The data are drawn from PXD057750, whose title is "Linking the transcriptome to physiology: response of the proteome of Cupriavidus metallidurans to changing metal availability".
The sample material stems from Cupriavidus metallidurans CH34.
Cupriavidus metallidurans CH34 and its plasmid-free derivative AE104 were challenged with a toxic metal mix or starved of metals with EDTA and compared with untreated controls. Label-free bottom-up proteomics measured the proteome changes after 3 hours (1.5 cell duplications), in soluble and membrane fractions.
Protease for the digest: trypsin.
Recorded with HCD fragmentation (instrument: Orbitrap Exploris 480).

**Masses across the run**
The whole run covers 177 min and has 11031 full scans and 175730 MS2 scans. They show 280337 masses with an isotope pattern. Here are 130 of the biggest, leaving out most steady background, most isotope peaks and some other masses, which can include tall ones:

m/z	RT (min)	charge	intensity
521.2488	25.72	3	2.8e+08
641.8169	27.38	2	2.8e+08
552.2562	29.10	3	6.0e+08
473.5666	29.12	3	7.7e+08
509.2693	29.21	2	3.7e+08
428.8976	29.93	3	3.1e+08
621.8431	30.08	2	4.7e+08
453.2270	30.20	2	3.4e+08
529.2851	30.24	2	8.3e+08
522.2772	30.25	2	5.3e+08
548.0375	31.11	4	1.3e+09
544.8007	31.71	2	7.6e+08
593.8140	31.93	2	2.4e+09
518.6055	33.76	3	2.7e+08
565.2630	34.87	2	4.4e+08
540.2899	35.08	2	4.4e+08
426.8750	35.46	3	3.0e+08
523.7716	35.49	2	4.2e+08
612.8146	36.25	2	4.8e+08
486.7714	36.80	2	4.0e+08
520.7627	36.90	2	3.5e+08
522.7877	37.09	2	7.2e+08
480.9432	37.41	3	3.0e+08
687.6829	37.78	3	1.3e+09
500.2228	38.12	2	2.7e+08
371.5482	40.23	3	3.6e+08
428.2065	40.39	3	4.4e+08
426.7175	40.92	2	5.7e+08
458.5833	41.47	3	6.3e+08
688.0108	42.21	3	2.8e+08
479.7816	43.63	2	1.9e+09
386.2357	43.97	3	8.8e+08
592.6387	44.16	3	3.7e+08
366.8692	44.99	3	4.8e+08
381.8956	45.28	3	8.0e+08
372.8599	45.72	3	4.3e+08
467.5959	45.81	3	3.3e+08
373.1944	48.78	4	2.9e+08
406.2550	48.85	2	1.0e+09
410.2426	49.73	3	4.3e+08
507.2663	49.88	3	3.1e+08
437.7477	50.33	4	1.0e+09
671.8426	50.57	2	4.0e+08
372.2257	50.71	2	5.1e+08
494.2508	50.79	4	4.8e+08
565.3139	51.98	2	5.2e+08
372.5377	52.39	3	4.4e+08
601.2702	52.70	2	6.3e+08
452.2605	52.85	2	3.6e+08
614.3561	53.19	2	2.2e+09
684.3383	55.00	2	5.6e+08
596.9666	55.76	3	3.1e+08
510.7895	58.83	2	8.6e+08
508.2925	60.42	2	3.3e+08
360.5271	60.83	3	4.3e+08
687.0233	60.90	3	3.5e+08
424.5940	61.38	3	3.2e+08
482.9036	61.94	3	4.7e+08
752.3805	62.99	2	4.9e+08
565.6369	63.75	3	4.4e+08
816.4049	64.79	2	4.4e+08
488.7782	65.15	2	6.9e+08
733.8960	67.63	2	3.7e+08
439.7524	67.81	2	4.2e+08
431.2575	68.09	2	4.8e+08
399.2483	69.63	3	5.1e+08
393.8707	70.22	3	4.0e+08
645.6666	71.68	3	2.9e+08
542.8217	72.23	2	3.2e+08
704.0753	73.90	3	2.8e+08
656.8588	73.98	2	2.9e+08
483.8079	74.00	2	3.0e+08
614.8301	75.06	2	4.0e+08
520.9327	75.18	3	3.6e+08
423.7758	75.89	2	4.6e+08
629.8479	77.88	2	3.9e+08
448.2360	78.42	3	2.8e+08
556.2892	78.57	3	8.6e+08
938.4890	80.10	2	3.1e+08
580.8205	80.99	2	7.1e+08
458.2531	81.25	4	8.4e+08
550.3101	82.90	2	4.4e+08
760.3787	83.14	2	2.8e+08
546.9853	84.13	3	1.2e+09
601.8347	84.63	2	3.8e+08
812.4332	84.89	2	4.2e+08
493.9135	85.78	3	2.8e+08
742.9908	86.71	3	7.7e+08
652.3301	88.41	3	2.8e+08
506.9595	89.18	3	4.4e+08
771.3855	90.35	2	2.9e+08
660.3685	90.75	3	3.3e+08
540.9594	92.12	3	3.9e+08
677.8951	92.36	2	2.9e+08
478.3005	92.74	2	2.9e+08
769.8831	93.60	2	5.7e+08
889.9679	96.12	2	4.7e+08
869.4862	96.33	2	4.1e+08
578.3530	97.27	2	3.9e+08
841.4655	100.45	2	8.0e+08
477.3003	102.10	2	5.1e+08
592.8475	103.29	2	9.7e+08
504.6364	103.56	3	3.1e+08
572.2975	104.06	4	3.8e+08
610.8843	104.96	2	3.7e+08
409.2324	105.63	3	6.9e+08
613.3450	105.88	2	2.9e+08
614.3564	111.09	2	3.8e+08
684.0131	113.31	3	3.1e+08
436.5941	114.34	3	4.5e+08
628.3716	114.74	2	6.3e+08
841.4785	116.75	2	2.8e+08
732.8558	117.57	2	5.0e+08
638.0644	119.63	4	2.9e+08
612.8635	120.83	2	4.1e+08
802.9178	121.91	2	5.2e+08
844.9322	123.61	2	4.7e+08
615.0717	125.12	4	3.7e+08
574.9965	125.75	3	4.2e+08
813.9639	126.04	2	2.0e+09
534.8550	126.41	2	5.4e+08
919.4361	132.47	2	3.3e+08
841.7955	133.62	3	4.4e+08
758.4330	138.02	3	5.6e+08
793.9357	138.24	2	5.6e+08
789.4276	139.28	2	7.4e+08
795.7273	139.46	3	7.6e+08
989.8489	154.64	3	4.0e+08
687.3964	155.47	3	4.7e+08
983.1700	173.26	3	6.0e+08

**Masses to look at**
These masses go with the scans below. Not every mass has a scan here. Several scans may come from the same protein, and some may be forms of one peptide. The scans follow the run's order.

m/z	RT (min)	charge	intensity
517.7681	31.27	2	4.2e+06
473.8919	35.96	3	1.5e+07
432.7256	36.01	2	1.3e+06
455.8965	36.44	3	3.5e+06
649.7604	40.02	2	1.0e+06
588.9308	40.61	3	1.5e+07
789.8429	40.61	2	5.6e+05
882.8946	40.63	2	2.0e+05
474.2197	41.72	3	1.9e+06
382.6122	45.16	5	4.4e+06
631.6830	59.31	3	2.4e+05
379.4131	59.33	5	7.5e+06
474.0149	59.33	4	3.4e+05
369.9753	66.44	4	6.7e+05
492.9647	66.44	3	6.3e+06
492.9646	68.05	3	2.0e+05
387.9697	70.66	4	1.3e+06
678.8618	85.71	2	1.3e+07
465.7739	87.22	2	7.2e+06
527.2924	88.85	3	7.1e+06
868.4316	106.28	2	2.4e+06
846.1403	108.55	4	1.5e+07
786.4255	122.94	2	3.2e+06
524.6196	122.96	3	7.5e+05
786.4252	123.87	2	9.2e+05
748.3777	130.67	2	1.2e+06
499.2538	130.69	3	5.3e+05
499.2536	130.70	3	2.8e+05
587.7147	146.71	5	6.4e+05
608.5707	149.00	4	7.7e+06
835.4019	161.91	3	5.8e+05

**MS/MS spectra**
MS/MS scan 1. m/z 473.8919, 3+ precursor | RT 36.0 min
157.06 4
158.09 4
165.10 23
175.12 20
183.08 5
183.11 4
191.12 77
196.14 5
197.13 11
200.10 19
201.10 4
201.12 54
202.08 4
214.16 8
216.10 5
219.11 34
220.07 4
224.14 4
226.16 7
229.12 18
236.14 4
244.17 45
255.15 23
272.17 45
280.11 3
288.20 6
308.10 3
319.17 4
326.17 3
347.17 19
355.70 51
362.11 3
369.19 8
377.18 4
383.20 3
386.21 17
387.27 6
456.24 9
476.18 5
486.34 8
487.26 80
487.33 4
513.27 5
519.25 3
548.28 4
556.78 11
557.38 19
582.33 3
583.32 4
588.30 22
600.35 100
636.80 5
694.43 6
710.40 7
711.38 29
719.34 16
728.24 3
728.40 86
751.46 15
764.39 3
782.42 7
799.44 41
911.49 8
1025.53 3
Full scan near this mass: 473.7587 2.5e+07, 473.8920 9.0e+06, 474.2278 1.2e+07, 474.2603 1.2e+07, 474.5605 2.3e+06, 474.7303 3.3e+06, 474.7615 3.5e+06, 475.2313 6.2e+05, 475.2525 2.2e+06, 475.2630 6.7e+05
Marked peaks: y1 = 175.12 | y2 = 288.20 | y3 = 387.27 | y4 = 486.34 | y5 = 557.38 | y6 = 694.43 | y7 = 751.46 | y8 = 911.49 | y8++ = 456.24 | y9 = 1025.53 | y9++ = 513.27 | y10++ = 556.78 | y11++ = 636.80 | b2 = 308.10 | y1-NH3 = 158.09 | y10-NH3++ = 548.28 | a2 = 280.11
Interpretation: FC[+57.0215]SNC[+57.0215]GHAVVLR
Est. probability: 90%
Likely interfering peptide: FAQLTNPR [z=2] - b2 = 219.11 | y2 = 272.17 | b3 = 347.17 | y3 = 386.21 | y4 = 487.26 | y5 = 600.35 | y6 = 728.40 | y7 = 799.44

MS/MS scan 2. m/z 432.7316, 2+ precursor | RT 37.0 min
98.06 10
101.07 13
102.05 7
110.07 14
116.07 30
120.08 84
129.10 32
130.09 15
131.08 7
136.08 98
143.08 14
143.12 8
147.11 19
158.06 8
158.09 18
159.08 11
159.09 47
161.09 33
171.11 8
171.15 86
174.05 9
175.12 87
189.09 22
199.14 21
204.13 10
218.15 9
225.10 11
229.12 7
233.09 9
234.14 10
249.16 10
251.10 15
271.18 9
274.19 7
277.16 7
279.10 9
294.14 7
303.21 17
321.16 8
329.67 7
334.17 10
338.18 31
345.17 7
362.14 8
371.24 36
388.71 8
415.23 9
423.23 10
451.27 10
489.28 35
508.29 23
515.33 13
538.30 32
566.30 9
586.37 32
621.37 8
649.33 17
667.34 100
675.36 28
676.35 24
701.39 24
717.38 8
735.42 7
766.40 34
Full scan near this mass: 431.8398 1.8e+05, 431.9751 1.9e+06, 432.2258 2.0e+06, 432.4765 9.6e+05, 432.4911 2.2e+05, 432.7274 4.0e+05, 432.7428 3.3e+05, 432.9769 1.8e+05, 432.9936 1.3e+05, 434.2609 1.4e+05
Marked peaks: y1 = 175.12 | y2 = 274.19 | y5 = 515.33 | y6 = 586.37 | y7 = 701.39 | b2 = 279.10 | y1-NH3 = 158.09 | a2 = 251.10 | imm. Y = 136.08
Interpretation: YDAGLAVR
Est. probability: 80%

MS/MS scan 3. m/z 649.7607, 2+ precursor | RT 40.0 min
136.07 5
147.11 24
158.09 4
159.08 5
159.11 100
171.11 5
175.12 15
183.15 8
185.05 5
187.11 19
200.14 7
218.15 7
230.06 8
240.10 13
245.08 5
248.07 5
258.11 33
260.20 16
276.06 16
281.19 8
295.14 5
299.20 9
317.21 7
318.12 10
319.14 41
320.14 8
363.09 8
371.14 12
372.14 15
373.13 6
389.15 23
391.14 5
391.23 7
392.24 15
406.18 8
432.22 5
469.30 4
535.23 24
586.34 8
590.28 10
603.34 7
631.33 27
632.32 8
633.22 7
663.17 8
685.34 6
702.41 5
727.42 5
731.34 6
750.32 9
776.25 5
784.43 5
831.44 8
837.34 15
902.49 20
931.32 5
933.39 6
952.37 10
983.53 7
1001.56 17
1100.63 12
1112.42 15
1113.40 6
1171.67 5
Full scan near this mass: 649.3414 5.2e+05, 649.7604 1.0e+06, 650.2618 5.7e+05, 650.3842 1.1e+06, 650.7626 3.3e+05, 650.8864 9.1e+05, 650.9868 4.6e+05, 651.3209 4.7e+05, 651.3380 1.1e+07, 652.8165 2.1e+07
Marked peaks: y2 = 319.14 | y3 = 432.22 | y5 = 590.28 | y6 = 750.32 | y7 = 837.34 | y8 = 952.37 | y9 = 1112.42 | b2 = 187.11 | a2 = 159.11 | internal C[+57.0215]DS = 363.09 | imm. Y = 136.07
Interpretation: SVC[+57.0215]DSC[+57.0215]GTIHY
Est. probability: 99%

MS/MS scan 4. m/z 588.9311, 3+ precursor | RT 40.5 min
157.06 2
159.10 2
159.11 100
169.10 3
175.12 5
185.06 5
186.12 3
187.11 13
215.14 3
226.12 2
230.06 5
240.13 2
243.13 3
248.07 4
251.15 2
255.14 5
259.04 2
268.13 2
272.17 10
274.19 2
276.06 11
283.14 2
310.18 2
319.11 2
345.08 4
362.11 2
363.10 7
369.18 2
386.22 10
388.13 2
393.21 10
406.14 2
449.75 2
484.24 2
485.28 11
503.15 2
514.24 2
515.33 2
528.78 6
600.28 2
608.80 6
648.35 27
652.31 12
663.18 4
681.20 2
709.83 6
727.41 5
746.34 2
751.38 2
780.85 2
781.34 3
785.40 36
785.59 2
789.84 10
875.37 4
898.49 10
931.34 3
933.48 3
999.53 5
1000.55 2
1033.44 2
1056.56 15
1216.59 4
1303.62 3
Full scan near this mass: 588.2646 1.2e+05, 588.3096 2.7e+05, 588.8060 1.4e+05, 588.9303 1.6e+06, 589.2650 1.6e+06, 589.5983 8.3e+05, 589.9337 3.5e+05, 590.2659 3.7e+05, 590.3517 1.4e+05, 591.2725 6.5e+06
Relative to scan 3, this peptide measures about 466.26 Da heavier. The peaks in common include that scan's b2. Moved by the same mass: that scan's y2 to 785.40 (y6 here), y3 to 898.49 (y7 here), y5 to 1056.56 (y9 here), y6 to 1216.59 (y10 here), y7 to 1303.62 (y11 here).
Marked peaks: y1 = 175.12 | y2 = 272.17 | y3 = 386.22 | y4 = 485.28 | y5 = 648.35 | y6 = 785.40 | y6++ = 393.21 | y7 = 898.49 | y7++ = 449.75 | y8 = 999.53 | y9 = 1056.56 | y9++ = 528.78 | y10 = 1216.59 | y10++ = 608.80 | y11 = 1303.62 | y11++ = 652.31 | y12++ = 709.83 | y13++ = 789.84 | b2 = 187.11 | y2-NH3 = 255.14 | y3-NH3 = 369.18 | y10-NH3++ = 600.28 | y13-NH3++ = 781.34 | b2-H2O = 169.10 | a2 = 159.11 | internal TI = 215.14 | internal SC[+57.0215]-H2O = 230.06 | internal SC[+57.0215] = 248.07 | internal IH = 251.15 | internal C[+57.0215]D = 276.06 | internal C[+57.0215]GT = 319.11 | internal C[+57.0215]DS-H2O = 345.08 | internal C[+57.0215]DS = 363.10 | internal SC[+57.0215]GT = 406.14 | internal HYVN = 514.24
Interpretation: SVC[+57.0215]DSC[+57.0215]GTIHYVNPR
Est. probability: 99%

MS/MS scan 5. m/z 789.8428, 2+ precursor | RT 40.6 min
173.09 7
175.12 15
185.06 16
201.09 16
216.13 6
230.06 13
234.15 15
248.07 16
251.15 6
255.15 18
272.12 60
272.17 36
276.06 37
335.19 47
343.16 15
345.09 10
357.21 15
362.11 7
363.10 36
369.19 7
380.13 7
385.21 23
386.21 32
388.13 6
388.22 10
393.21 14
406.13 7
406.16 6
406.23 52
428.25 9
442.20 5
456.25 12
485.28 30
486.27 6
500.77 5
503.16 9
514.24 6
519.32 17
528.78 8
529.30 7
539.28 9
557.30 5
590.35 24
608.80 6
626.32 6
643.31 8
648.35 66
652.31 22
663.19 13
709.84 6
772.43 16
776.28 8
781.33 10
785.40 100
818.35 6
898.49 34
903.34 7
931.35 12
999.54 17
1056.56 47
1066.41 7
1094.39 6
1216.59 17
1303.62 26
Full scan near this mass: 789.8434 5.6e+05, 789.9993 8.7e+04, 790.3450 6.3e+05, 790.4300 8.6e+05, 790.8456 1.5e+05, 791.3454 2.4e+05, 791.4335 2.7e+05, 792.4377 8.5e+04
Against scan 4, this peptide measures about 186.10 Da lighter. The two peak together, so the shorter may have broken off the longer in the ion source. Shared peaks include scan 4's y7, y8, y9, y9++, y10, y10++, y11 and y11++.
Marked peaks: y1 = 175.12 | y2 = 272.17 | y3 = 386.21 | y4 = 485.28 | y5 = 648.35 | y6 = 785.40 | y6++ = 393.21 | y7 = 898.49 | y8 = 999.54 | y9 = 1056.56 | y9++ = 528.78 | y10 = 1216.59 | y10++ = 608.80 | y11 = 1303.62 | y11++ = 652.31 | b2 = 276.06 | b3 = 363.10 | b8 = 931.35 | y2-NH3 = 255.15 | y3-NH3 = 369.19 | y11-H2O++ = 643.31 | b3-H2O = 345.09 | b6-H2O = 663.19 | a2 = 248.07 | a8 = 903.34 | prec-NH3++ = 781.33 | internal HYVN = 514.24
Interpretation: C[+57.0215]DSC[+57.0215]GTIHYVNPR
Est. probability: 99%

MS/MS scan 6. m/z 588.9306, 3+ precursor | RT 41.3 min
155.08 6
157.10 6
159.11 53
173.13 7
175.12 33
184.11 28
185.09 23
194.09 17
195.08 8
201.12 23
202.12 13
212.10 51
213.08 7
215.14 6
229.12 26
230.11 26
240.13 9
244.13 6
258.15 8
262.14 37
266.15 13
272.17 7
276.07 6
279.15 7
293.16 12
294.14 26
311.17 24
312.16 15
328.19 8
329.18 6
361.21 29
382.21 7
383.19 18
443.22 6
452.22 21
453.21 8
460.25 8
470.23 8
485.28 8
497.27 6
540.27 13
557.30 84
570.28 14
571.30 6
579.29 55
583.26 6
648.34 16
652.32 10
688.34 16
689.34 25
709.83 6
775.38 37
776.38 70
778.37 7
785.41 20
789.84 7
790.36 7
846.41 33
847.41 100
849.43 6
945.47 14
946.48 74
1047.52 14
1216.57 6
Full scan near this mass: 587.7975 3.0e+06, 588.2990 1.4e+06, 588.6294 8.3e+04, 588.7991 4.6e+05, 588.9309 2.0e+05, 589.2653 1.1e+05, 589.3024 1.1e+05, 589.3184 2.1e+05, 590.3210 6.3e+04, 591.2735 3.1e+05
The same precursor as scan 4. Shared peaks include that scan's y2, y4, y5, y6, y10, y11++, y12++ and y13++.
Marked peaks: y1 = 175.12 | y2 = 272.17 | y4 = 485.28 | y5 = 648.34 | y6 = 785.41 | y10 = 1216.57 | y11++ = 652.32 | y12++ = 709.83 | y13++ = 789.84 | a2 = 159.11 | prec-NH3+++ = 583.26
Interpretation: SVC[+57.0215]DSC[+57.0215]GTIHYVNPR
Est. probability: 90%
Likely interfering peptide: QTVASMPGVER [z=2] - b2 = 230.11 | b3 = 329.18 | y4 = 460.25 | y5 = 557.30 | y6 = 688.34 | y7 = 775.38 | y8 = 846.41 | y9 = 945.47

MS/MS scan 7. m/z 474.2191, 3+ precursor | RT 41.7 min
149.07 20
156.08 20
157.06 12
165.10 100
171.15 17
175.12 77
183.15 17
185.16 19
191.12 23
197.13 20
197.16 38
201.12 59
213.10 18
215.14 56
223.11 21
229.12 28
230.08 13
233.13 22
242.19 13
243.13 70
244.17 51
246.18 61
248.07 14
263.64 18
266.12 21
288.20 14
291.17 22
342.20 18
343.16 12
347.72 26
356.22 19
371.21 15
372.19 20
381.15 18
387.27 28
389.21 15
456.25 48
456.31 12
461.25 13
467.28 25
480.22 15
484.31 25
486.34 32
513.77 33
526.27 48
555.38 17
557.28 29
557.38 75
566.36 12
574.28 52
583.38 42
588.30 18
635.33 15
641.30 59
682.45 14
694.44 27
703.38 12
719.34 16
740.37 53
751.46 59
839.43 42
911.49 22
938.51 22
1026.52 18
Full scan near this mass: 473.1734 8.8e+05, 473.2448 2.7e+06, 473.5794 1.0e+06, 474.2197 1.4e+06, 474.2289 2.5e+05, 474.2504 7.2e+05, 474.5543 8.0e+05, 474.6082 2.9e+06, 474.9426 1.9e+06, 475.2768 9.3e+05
Against scan 1, this peptide measures about 0.98 Da heavier. Recurring here: that scan's y2, y3, y4, y5, y6, y7, y8 and y8++. Moved by the same mass, divided by the ion's charge: scan 1's y9 to 1026.52, y9++ to 513.77, y10++ to 557.28.
Marked peaks: y1 = 175.12 | y2 = 288.20 | y3 = 387.27 | y4 = 486.34 | y5 = 557.38 | y6 = 694.44 | y6++ = 347.72 | y7 = 751.46 | y8 = 911.49 | y8++ = 456.25 | y9 = 1026.52 | y9++ = 513.77 | y10++ = 557.28 | internal GHA = 266.12
Interpretation: FC[+57.0215]SN[+0.9840]C[+57.0215]GHAVVLR
Est. probability: 99%

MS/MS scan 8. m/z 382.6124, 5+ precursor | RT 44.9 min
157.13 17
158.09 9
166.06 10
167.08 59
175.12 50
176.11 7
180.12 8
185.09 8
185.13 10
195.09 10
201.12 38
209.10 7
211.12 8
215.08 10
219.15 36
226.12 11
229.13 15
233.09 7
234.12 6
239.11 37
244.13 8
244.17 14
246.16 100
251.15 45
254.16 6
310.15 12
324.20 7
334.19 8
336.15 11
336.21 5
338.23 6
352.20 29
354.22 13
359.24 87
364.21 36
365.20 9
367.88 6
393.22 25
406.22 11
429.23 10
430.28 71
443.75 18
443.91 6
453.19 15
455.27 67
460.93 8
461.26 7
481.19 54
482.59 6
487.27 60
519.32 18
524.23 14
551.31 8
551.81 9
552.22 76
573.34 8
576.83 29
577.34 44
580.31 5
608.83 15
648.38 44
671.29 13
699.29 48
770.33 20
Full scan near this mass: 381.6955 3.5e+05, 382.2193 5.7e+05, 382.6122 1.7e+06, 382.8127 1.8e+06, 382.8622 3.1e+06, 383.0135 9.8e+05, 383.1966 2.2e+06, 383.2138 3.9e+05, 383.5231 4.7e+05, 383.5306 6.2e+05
Marked peaks: y1 = 175.12 | y5 = 573.34 | y8++ = 487.27 | y9++ = 551.31 | y9+++ = 367.88 | y10++ = 608.83 | y10+++ = 406.22 | y11+++ = 443.91 | b2 = 251.15 | b3 = 352.20 | b5 = 580.31 | y1-NH3 = 158.09 | y8-CH4SO++ = 455.27 | y10-CH4SO++ = 576.83 | b3-H2O = 334.19 | a3 = 324.20 | y9++ isotope = 551.81
Interpretation: LHTLDIDKPM[+15.9949]RPLTSR
Est. probability: 99%

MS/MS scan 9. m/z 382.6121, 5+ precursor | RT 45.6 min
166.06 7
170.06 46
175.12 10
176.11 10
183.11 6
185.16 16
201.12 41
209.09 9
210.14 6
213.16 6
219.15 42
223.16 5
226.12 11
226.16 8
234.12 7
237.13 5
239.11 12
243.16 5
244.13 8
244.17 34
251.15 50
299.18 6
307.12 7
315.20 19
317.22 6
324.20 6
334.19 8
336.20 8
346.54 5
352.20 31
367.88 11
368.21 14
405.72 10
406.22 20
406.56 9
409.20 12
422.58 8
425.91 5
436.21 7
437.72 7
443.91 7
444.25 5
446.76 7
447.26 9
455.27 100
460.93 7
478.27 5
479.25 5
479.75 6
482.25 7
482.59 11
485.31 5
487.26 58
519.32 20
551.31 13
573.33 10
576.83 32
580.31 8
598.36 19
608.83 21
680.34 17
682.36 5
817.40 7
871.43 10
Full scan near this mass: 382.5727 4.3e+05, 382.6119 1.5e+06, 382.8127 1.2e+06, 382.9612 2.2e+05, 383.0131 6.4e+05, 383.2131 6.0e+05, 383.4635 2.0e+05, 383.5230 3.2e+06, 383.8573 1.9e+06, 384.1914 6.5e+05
Same precursor as scan 8. Shared peaks include that scan's y1, y5, y8++, y9++, y9+++, y10++, y10+++ and y11+++.
Marked peaks: y1 = 175.12 | y5 = 573.33 | y8++ = 487.26 | y9++ = 551.31 | y9+++ = 367.88 | y10++ = 608.83 | y10+++ = 406.22 | y11+++ = 443.91 | y12+++ = 482.25 | b2 = 251.15 | b3 = 352.20 | b5 = 580.31 | y8-CH4SO++ = 455.27 | y8-H2O++ = 478.27 | y9-CH4SO++ = 519.32 | y10-CH4SO++ = 576.83 | b3-H2O = 334.19 | b4-H2O = 447.26 | a2 = 223.16 | a3 = 324.20 | y9+++ isotope = 368.21 | y12+++ isotope = 482.59
Interpretation: LHTLDIDKPM[+15.9949]RPLTSR
Est. probability: 99%

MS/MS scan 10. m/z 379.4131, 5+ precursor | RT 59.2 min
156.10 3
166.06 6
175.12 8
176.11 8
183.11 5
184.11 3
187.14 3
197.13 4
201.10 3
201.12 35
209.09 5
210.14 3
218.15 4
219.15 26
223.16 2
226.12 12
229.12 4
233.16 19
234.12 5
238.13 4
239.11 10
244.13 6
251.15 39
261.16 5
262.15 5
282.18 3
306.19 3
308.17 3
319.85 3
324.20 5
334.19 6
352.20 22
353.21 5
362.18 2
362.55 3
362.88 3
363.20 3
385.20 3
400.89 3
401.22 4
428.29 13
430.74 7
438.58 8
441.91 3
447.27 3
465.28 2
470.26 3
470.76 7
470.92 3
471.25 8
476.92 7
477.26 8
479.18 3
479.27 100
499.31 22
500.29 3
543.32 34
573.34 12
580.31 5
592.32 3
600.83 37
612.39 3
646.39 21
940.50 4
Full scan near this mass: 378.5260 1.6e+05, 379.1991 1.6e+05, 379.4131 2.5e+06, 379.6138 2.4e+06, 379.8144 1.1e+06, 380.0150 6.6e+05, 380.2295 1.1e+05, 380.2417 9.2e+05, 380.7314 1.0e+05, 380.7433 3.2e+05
Against scan 9, this peptide measures about 16.00 Da lighter. Shared peaks include scan 9's b2, b3, b5, y1 and y5. Shifted by that mass, divided by the ion's charge: scan 9's y8++ to 479.27, y9++ to 543.32, y9+++ to 362.55, y10++ to 600.83, y10+++ to 400.89.
Marked peaks: y1 = 175.12 | y2 = 262.15 | y3 = 363.20 | y5 = 573.34 | y7++ = 430.74 | y8++ = 479.27 | y8+++ = 319.85 | y9++ = 543.32 | y9+++ = 362.55 | y10++ = 600.83 | y10+++ = 400.89 | y11+++ = 438.58 | y12+++ = 476.92 | b2 = 251.15 | b3 = 352.20 | b4 = 465.28 | b5 = 580.31 | y8-NH3 = 940.50 | y8-H2O++ = 470.26 | y8-NH3++ = 470.76 | y10-NH3++ = 592.32 | b3-H2O = 334.19 | b4-H2O = 447.27 | a2 = 223.16 | a3 = 324.20 | internal LD-CO = 201.12 | internal LD = 229.12 | internal HT = 239.11 | internal DK = 244.13 | internal PMR = 385.20 | y9+++ isotope = 362.88 | y10+++ isotope = 401.22 | y12+++ isotope = 477.26
Interpretation: LHTLDIDKPMRPLTSR
Est. probability: 99%

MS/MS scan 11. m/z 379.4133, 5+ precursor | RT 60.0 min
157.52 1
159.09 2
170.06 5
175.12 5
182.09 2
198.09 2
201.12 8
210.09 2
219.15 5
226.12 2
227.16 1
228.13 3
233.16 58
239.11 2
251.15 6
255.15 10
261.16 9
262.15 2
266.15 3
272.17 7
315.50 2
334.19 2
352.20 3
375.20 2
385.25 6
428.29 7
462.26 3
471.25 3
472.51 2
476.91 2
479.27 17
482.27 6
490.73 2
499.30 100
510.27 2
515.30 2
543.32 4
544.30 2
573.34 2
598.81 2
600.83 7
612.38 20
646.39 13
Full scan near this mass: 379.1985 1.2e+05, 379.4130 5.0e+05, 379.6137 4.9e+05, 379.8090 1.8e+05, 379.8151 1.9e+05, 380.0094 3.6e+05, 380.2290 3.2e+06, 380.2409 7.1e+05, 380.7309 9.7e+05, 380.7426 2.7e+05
The same precursor as scan 10. The peaks in common include that scan's b2, b3, y1, y2, y5, y8++, y9++ and y10++.
Marked peaks: y1 = 175.12 | y2 = 262.15 | y5 = 573.34 | y8++ = 479.27 | y9++ = 543.32 | y10++ = 600.83 | b2 = 251.15 | b3 = 352.20 | b3-H2O = 334.19
Interpretation: LHTLDIDKPMRPLTSR
Est. probability: 90%

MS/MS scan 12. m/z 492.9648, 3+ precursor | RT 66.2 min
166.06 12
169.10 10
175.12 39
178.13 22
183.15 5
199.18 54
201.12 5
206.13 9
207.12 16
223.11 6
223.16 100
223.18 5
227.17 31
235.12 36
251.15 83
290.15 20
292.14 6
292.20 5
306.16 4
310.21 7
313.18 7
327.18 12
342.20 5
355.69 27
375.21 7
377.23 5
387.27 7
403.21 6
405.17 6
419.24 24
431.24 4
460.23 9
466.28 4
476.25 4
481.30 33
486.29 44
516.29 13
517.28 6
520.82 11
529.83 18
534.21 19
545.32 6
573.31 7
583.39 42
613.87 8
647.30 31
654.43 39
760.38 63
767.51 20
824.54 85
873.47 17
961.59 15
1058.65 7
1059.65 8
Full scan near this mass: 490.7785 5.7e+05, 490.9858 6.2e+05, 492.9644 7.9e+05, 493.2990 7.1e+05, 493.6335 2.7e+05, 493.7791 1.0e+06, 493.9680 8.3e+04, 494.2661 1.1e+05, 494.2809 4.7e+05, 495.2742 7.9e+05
Marked peaks: y1 = 175.12 | y3 = 387.27 | y5 = 583.39 | y5++ = 292.20 | y6 = 654.43 | y7 = 767.51 | y8 = 824.54 | y9 = 961.59 | y9++ = 481.30 | y10 = 1058.65 | y10++ = 529.83 | y11+++ = 377.23 | y12++ = 613.87 | b2 = 251.15 | b4 = 419.24 | b5 = 516.29 | b6++ = 327.18 | b7++ = 355.69 | a2 = 223.16 | internal PA = 169.10 | internal PH-CO = 207.12 | internal PH = 235.12 | internal PHG = 292.14 | internal APH = 306.16 | internal PVL = 310.21 | internal PAPH = 403.21 | internal PAPHG = 460.23 | internal PAPHGI = 573.31 | y10 isotope = 1059.65
Interpretation: HLPAPHGIAPVLVR
Est. probability: 99%
Likely interfering peptide: ILLIEDDR [z=2] - b2 = 227.17 | y2 = 290.15 | y3 = 405.17 | y4 = 534.21 | y5 = 647.30 | y6 = 760.38 | y7 = 873.47

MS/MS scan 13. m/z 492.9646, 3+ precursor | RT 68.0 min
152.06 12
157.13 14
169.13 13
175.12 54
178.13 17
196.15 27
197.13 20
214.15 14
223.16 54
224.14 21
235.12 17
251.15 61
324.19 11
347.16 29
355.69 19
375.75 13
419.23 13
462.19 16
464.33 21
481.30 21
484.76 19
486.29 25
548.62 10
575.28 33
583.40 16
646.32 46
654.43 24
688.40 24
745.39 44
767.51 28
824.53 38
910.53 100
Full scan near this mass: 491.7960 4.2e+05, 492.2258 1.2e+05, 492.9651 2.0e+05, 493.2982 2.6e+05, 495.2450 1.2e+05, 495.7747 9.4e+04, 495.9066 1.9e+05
The same precursor as scan 12, but 2 min later. The peaks in common include that scan's b4, b7++, y1, y5, y6, y7, y8 and y9++.
Marked peaks: y1 = 175.12 | y5 = 583.40 | y6 = 654.43 | y7 = 767.51 | y8 = 824.53 | y9++ = 481.30 | b2 = 251.15 | b4 = 419.23 | b7++ = 355.69 | y7-NH3++ = 375.75 | a2 = 223.16
Interpretation: HLPAPHGIAPVLVR
Est. probability: 99%

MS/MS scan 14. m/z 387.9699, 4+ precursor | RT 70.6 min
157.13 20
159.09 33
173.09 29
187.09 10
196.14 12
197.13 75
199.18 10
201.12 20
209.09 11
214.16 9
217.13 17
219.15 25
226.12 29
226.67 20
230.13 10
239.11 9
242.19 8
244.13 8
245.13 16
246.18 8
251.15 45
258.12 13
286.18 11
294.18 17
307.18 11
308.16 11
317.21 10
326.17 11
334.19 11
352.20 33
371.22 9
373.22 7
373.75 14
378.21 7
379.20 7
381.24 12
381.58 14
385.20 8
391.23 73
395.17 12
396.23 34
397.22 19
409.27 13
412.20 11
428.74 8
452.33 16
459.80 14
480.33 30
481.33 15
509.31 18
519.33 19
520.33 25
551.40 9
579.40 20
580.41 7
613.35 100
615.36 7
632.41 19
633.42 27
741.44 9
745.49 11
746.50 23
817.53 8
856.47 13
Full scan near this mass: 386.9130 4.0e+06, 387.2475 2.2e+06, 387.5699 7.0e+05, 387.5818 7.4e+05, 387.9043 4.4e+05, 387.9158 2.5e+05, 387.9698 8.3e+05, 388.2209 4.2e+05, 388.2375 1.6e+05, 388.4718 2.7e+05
Compared with scan 10, this peptide measures about 344.18 Da lighter. Shared peaks include scan 10's b2 and b3. Shifted by that mass, divided by the ion's charge: that scan's y8++ to 307.18 (y5++ here), y9++ to 371.22 (y6++ here), y10++ to 428.74 (y7++ here).
Marked peaks: y5 = 613.35 | y5++ = 307.18 | y6 = 741.44 | y6++ = 371.22 | y7 = 856.47 | y7++ = 428.74 | b2 = 251.15 | b3 = 352.20 | b3-H2O = 334.19 | internal PMR = 385.20
Interpretation: LHTLDIDKPMRPL
Est. probability: 85%

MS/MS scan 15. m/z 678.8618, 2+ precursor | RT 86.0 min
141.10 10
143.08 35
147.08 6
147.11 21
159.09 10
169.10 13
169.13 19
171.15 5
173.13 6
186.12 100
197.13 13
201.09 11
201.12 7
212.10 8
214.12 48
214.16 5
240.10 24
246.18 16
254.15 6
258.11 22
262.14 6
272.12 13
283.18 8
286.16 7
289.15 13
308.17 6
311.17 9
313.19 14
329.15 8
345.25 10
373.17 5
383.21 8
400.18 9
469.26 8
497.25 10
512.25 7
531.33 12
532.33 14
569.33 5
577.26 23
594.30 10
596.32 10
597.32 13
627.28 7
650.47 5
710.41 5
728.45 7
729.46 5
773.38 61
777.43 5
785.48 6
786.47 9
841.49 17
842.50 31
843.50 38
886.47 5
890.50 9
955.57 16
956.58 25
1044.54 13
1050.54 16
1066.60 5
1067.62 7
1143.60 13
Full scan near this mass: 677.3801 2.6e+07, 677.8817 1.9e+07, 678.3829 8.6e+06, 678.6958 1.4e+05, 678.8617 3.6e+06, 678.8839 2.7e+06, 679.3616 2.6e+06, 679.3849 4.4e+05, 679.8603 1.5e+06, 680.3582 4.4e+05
Marked peaks: y1 = 147.11 | y2 = 262.14 | y4 = 577.26 | y6 = 773.38 | y7 = 886.47 | y9 = 1044.54 | y10 = 1143.60 | b2 = 214.12 | b3 = 313.19 | y3-H2O = 373.17 | a2 = 186.12 | internal PVW = 383.21 | internal PVWE = 512.25 | internal PVWED = 627.28 | imm. W = 159.09
Interpretation: NVVGTIPVWEDK
Est. probability: 99%
Likely interfering peptide: AAEQLGGPVWVVK [z=2] - b2 = 143.08 | y2 = 246.18 | b3 = 272.12 | y3 = 345.25 | b4 = 400.18 | y4 = 531.33 | y8 = 841.49

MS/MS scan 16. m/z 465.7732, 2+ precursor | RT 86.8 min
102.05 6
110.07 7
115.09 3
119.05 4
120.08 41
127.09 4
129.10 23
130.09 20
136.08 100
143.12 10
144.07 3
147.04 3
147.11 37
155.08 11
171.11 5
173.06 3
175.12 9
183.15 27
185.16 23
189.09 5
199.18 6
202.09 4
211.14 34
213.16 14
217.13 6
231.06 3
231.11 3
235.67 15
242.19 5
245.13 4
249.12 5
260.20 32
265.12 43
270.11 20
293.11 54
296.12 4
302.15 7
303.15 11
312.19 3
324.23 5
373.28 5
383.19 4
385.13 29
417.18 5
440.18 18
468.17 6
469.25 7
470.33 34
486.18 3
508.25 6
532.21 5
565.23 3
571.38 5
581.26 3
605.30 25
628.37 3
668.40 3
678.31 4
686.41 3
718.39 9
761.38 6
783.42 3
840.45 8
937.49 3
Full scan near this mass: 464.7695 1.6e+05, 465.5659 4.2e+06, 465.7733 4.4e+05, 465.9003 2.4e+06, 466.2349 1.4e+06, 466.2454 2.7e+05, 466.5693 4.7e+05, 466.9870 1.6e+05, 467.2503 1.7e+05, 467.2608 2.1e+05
Marked peaks: y1 = 175.12 | y4 = 508.25 | y5 = 605.30 | y5++ = 303.15 | y6 = 718.39 | b2 = 213.16 | a2 = 185.16 | imm. E = 102.05 | imm. F = 120.08
Interpretation: LVLPFGER
Est. probability: 60%

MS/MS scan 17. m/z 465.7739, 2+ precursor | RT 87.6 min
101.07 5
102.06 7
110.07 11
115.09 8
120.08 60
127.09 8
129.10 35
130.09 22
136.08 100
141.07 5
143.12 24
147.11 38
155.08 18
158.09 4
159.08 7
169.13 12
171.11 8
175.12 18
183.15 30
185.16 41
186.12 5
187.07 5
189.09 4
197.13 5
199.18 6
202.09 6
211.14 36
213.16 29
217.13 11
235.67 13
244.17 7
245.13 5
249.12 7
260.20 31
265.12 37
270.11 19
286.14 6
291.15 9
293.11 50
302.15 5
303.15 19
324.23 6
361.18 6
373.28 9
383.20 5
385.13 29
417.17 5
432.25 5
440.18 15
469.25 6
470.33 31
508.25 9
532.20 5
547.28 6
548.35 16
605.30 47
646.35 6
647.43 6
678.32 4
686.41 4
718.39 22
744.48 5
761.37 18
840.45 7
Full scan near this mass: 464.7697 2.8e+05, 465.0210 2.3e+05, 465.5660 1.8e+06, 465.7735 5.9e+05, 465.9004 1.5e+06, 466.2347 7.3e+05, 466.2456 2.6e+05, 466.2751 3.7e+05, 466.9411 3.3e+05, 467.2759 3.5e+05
Marked peaks: y1 = 175.12 | y3 = 361.18 | y4 = 508.25 | y5 = 605.30 | y5++ = 303.15 | y6 = 718.39 | b2 = 213.16 | y1-NH3 = 158.09 | a2 = 185.16 | internal PFG = 302.15 | imm. E = 102.06 | imm. F = 120.08
Interpretation: LVLPFGER
Est. probability: 85%

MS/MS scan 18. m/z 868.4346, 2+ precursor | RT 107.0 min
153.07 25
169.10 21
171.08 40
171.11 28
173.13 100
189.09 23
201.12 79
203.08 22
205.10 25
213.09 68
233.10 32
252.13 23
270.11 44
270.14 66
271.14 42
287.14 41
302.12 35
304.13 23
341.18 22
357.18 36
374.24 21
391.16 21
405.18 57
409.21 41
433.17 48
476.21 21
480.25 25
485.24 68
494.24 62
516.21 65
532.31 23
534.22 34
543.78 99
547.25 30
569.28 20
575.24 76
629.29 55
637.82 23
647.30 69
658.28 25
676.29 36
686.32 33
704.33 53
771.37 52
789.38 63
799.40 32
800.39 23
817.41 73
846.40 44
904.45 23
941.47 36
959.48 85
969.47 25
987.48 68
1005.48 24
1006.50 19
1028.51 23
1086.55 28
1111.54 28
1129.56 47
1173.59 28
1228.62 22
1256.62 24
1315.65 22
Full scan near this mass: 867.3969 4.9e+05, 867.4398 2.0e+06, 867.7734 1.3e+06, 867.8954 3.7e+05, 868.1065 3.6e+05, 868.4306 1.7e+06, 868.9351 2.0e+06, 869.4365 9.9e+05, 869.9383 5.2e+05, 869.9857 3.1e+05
Marked peaks: no assignments
Interpretation: unassigned

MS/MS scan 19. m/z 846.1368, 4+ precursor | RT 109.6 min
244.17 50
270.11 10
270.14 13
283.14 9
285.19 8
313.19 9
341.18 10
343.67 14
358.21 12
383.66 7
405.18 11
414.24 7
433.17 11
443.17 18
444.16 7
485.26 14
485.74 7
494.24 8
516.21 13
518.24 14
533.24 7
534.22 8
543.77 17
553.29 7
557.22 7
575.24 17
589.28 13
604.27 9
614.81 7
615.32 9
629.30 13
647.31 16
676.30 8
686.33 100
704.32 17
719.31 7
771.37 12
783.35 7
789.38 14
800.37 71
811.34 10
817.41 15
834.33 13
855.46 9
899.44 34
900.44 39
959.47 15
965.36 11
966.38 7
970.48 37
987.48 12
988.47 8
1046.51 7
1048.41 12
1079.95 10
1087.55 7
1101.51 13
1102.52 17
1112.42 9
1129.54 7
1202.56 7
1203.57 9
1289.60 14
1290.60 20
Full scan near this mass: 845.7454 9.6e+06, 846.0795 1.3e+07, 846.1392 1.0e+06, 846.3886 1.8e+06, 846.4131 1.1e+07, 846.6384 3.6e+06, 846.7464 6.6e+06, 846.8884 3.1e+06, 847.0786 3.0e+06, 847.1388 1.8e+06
Marked peaks: no assignments
Interpretation: no confident match
Seems to contain ions of: AAPDGYTIGISTVSTMAVNPAC[+57.0215]NPK [z=3] - y2 = 244.17 | y3 = 358.21 | y4 = 518.24 | b6 = 575.24 | y5 = 589.28 | y6 = 686.33 | y7 = 800.37 | y8 = 899.44 | y9 = 970.48 | b11 = 1046.51 | y10 = 1101.51 | y11 = 1202.56 | y12 = 1289.60

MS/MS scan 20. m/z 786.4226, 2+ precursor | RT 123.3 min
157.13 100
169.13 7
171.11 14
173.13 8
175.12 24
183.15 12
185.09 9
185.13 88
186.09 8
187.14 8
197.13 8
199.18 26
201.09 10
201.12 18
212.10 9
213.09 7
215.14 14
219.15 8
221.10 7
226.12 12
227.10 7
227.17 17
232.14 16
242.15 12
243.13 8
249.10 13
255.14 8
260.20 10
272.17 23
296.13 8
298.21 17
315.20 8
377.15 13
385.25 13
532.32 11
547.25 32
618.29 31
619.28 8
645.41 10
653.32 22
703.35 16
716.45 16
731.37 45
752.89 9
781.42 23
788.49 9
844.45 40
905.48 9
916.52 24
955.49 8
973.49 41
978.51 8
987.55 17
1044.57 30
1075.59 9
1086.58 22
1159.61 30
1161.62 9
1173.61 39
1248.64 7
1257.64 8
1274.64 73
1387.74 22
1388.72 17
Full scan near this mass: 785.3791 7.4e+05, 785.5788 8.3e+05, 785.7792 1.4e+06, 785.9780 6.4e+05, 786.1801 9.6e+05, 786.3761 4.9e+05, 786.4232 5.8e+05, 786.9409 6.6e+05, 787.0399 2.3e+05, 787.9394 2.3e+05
Marked peaks: y1 = 175.12 | y2 = 272.17 | y3 = 385.25 | y4 = 532.32 | y5 = 645.41 | y6 = 716.45 | y8 = 916.52 | y9 = 987.55 | y10 = 1044.57 | y11 = 1159.61 | y12 = 1274.64 | y13 = 1387.74 | b2 = 185.13 | b3 = 298.21 | y2-NH3 = 255.14 | a2 = 157.13 | internal IL-CO = 199.18 | internal AE = 201.09 | internal IL = 227.17
Interpretation: AILDN[+0.9840]GAEAALFLPR
Est. probability: 99%

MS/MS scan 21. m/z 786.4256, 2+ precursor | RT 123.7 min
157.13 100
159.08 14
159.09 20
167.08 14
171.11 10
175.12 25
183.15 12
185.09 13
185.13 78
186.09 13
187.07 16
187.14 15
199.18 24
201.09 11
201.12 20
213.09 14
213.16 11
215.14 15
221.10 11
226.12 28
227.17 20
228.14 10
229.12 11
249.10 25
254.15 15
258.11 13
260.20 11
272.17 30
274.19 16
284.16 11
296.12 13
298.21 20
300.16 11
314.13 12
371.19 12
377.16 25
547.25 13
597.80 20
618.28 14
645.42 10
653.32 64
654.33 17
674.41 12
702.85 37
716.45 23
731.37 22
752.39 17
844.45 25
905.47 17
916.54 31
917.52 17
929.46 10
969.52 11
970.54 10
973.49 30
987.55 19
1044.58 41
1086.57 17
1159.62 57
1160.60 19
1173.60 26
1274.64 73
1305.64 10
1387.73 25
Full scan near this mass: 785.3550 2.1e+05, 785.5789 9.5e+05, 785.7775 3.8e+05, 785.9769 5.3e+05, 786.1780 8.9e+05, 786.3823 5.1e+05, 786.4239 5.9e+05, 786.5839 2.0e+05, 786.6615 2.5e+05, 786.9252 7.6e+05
Same precursor as scan 20 and at about the same time. Shared peaks include scan 20's y5, y6, y8, y9, y10, y11, y12 and y13.
Marked peaks: y1 = 175.12 | y2 = 272.17 | y5 = 645.42 | y6 = 716.45 | y8 = 916.54 | y9 = 987.55 | y10 = 1044.58 | y11 = 1159.62 | y12 = 1274.64 | y13 = 1387.73 | b2 = 185.13 | b3 = 298.21 | y9-NH3 = 970.54 | a2 = 157.13 | internal GAE = 258.11
Interpretation: AILDN[+0.9840]GAEAALFLPR
Est. probability: 99%

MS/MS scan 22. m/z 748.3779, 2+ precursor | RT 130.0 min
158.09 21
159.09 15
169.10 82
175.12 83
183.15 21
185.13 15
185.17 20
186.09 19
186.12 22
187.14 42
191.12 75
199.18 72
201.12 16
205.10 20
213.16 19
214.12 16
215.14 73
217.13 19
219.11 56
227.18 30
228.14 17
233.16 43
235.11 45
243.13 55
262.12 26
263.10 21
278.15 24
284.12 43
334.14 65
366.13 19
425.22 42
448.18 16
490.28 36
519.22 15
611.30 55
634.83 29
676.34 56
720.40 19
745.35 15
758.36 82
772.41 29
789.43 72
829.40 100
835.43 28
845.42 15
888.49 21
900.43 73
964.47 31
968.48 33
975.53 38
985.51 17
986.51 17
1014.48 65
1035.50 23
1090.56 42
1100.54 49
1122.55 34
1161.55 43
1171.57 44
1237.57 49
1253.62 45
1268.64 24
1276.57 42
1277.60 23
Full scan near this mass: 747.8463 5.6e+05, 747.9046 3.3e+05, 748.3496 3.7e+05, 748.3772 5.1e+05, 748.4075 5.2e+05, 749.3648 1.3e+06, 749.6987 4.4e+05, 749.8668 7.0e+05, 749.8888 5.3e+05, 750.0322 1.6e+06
Marked peaks: y1 = 175.12 | y4 = 490.28 | y6 = 676.34 | y7 = 789.43 | y8 = 888.49 | y9 = 975.53 | y10 = 1090.56 | y11 = 1253.62 | b2 = 243.13 | y1-NH3 = 158.09 | y7-NH3 = 772.41 | a2 = 215.14 | internal YDS = 366.13
Interpretation: LEYDSVLADMLAR
Est. probability: 99%
Likely interfering peptide: FADFNAAFGFMTR [z=2] - b2 = 219.11 | b3 = 334.14 | y5 = 611.30 | y6 = 758.36 | y7 = 829.40 | y8 = 900.43 | y9 = 1014.48 | y10 = 1161.55 | y11 = 1276.57

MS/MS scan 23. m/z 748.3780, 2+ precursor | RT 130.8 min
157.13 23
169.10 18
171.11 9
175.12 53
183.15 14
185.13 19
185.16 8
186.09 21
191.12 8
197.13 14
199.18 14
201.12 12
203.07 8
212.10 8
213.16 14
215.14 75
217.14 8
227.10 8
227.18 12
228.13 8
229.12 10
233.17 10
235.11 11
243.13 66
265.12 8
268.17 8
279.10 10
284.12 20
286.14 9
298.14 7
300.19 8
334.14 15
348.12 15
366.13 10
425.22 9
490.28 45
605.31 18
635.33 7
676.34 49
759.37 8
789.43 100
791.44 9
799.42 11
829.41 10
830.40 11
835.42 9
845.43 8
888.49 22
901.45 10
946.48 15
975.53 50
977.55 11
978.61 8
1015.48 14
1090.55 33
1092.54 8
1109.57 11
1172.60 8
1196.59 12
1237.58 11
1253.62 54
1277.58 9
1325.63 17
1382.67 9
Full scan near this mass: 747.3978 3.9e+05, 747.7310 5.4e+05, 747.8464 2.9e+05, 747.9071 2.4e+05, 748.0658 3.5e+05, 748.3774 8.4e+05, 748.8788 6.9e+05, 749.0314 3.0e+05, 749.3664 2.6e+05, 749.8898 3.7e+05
The same precursor as scan 22. Recurring here: scan 22's y1, y4, y6, y7, y8, y9, y10 and y11.
Marked peaks: y1 = 175.12 | y4 = 490.28 | y5 = 605.31 | y6 = 676.34 | y7 = 789.43 | y8 = 888.49 | y9 = 975.53 | y10 = 1090.55 | y11 = 1253.62 | y12 = 1382.67 | b2 = 243.13 | a2 = 215.14 | internal LA-CO = 157.13 | internal LA = 185.13 | internal VL-CO = 185.16 | internal DS = 203.07 | internal VL = 213.16 | internal YD = 279.10 | internal SVL = 300.19 | internal YDS-H2O = 348.12 | internal YDS = 366.13
Interpretation: LEYDSVLADMLAR
Est. probability: 99%

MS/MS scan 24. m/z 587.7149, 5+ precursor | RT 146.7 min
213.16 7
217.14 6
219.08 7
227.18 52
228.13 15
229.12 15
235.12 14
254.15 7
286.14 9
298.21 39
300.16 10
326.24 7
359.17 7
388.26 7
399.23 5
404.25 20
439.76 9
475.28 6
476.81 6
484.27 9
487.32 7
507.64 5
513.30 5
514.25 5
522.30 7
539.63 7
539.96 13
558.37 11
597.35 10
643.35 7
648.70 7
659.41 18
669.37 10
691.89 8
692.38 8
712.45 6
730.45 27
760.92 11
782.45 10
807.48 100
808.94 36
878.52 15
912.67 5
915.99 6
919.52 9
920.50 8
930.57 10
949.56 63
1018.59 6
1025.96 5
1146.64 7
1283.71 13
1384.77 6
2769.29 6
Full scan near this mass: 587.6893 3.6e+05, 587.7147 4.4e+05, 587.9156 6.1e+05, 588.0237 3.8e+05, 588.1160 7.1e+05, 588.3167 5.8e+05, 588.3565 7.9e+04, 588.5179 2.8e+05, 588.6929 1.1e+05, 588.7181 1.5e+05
Marked peaks: y4 = 522.30 | y5 = 669.37 | y6 = 782.45 | y7 = 919.52 | y8 = 1018.59 | y9 = 1146.64 | y10 = 1283.71 | y11++ = 691.89 | y13++ = 808.94 | y13+++ = 539.63 | b2 = 229.12 | b5 = 514.25 | y13+++ isotope = 539.96
Interpretation: VEVGELFSMLNVPHVHQVHLFYLAR
Est. probability: 90%

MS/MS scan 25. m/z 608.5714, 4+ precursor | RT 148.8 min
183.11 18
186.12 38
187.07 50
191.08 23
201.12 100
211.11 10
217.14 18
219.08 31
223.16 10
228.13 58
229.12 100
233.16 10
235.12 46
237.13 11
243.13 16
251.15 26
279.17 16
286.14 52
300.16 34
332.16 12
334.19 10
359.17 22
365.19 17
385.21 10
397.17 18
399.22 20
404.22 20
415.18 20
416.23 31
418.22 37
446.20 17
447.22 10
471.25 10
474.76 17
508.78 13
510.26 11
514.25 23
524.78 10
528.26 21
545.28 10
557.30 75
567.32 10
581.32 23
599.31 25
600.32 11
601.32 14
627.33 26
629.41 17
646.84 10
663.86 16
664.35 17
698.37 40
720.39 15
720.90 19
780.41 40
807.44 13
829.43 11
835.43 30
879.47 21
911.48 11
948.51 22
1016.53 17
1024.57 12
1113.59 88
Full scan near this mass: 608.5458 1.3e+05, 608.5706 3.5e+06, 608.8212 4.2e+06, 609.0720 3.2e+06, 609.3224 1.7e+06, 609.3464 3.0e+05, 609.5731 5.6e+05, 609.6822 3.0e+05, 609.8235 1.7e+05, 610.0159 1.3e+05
Against scan 24, this peptide measures about 503.28 Da lighter. Shared peaks include scan 24's b2 and b5. Moved by the same mass, divided by the ion's charge: that scan's y6 to 279.17 (y2 here), y7 to 416.23 (y3 here), y10 to 780.41 (y6 here), y13++ to 557.30 (y9++ here).
Marked peaks: y2 = 279.17 | y3 = 416.23 | y6 = 780.41 | y7 = 879.47 | y8 = 1016.53 | y8++ = 508.78 | y9 = 1113.59 | y9++ = 557.30 | y11++ = 663.86 | y12++ = 720.39 | y14++ = 829.43 | b2 = 229.12 | b4 = 385.21 | b5 = 514.25 | b6 = 627.33 | b2-H2O = 211.11 | a2 = 201.12 | internal EVG = 286.14 | internal GEL = 300.16 | internal SML = 332.16 | internal VPH = 334.19 | internal MLN = 359.17 | internal VGEL = 399.22 | internal EVGE = 415.18 | internal SMLN = 446.20 | internal GELF = 447.22 | internal PHVH = 471.25 | internal PHVHQ = 599.31 | internal PHVHQV = 698.37 | y12++ isotope = 720.90
Interpretation: VEVGELFSMLNVPHVHQVHLF
Est. probability: 99%

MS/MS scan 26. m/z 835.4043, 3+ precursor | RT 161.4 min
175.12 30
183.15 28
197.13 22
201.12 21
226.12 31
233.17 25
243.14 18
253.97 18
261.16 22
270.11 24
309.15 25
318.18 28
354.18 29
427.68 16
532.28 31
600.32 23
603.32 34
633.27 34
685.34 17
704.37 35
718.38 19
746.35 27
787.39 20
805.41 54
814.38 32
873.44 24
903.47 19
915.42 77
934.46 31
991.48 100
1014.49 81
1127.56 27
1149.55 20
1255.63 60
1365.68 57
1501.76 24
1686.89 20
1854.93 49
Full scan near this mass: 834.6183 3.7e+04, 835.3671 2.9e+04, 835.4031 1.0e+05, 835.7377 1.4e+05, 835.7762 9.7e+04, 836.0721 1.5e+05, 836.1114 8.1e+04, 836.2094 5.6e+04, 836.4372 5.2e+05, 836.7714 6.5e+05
Marked peaks: y1 = 175.12 | y5 = 532.28 | y6 = 603.32 | y7 = 704.37 | y8 = 805.41 | y9 = 934.46 | y10 = 991.48 | internal PAG = 226.12 | internal PAGFME = 633.27
Interpretation: YGFWTLPAGFMEIGETTAQAASR
Est. probability: 90%

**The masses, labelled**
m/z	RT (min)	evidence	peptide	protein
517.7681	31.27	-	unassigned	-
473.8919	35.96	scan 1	FC[+57.0215]SNC[+57.0215]GHAVVLR	NUDIX hydrolase (Q1LP23)
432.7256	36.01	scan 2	YDAGLAVR (uncertain)	pcaD, if the peptide is right
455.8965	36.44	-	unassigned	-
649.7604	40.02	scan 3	SVC[+57.0215]DSC[+57.0215]GTIHY	NUDIX hydrolase (Q1LP23)
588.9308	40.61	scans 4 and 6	SVC[+57.0215]DSC[+57.0215]GTIHYVNPR	NUDIX hydrolase (Q1LP23)
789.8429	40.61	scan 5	C[+57.0215]DSC[+57.0215]GTIHYVNPR	NUDIX hydrolase (Q1LP23)
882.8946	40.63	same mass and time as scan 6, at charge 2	SVC[+57.0215]DSC[+57.0215]GTIHYVNPR	NUDIX hydrolase (Q1LP23)
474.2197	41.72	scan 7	FC[+57.0215]SN[+0.9840]C[+57.0215]GHAVVLR	NUDIX hydrolase (Q1LP23)
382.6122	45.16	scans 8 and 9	LHTLDIDKPM[+15.9949]RPLTSR	NUDIX hydrolase (Q1LP23)
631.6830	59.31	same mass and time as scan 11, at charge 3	LHTLDIDKPMRPLTSR	NUDIX hydrolase (Q1LP23)
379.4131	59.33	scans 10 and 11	LHTLDIDKPMRPLTSR	NUDIX hydrolase (Q1LP23)
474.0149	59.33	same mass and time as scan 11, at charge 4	LHTLDIDKPMRPLTSR	NUDIX hydrolase (Q1LP23)
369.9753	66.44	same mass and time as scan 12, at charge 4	HLPAPHGIAPVLVR	ureE
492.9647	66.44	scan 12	HLPAPHGIAPVLVR	ureE
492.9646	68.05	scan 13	HLPAPHGIAPVLVR	ureE
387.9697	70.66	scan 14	LHTLDIDKPMRPL	NUDIX hydrolase (Q1LP23)
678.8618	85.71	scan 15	NVVGTIPVWEDK	NUDIX hydrolase (Q1LP23)
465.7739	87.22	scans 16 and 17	LVLPFGER	ureE
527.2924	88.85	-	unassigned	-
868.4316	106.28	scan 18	unassigned	-
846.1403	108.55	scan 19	unassigned	-
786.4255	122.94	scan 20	AILDN[+0.9840]GAEAALFLPR	ureE
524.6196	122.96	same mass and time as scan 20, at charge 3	AILDN[+0.9840]GAEAALFLPR	ureE
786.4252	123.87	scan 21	AILDN[+0.9840]GAEAALFLPR	ureE
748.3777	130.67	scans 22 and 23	LEYDSVLADMLAR	ureE
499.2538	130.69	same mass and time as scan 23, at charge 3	LEYDSVLADMLAR	ureE
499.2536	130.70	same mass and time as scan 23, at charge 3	LEYDSVLADMLAR	ureE
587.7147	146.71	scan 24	VEVGELFSMLNVPHVHQVHLFYLAR	NUDIX hydrolase (Q1LP23)
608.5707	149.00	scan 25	VEVGELFSMLNVPHVHQVHLF	NUDIX hydrolase (Q1LP23)
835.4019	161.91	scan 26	YGFWTLPAGFMEIGETTAQAASR	NUDIX hydrolase (Q1LP23)

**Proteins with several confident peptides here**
- Scans 1, 3, 4, 5, 6, 7, 8, 9, 10, 11, 14, 15, 24, 25 and 26: 10 peptides of NUDIX hydrolase (Rmet_1217, Q1LP23). These scans cover residues 3-14, 24-50, 62-84, 94-118 and 174-189 of its 194 residues.
- Scans 12, 13, 17, 20, 21, 22 and 23: 4 peptides of Urease accessory protein UreE (ureE, Q1LPS8). These scans cover residues 7-20, 25-32, 39-53 and 114-126 of its 206 residues. Scan 16 may belong here too.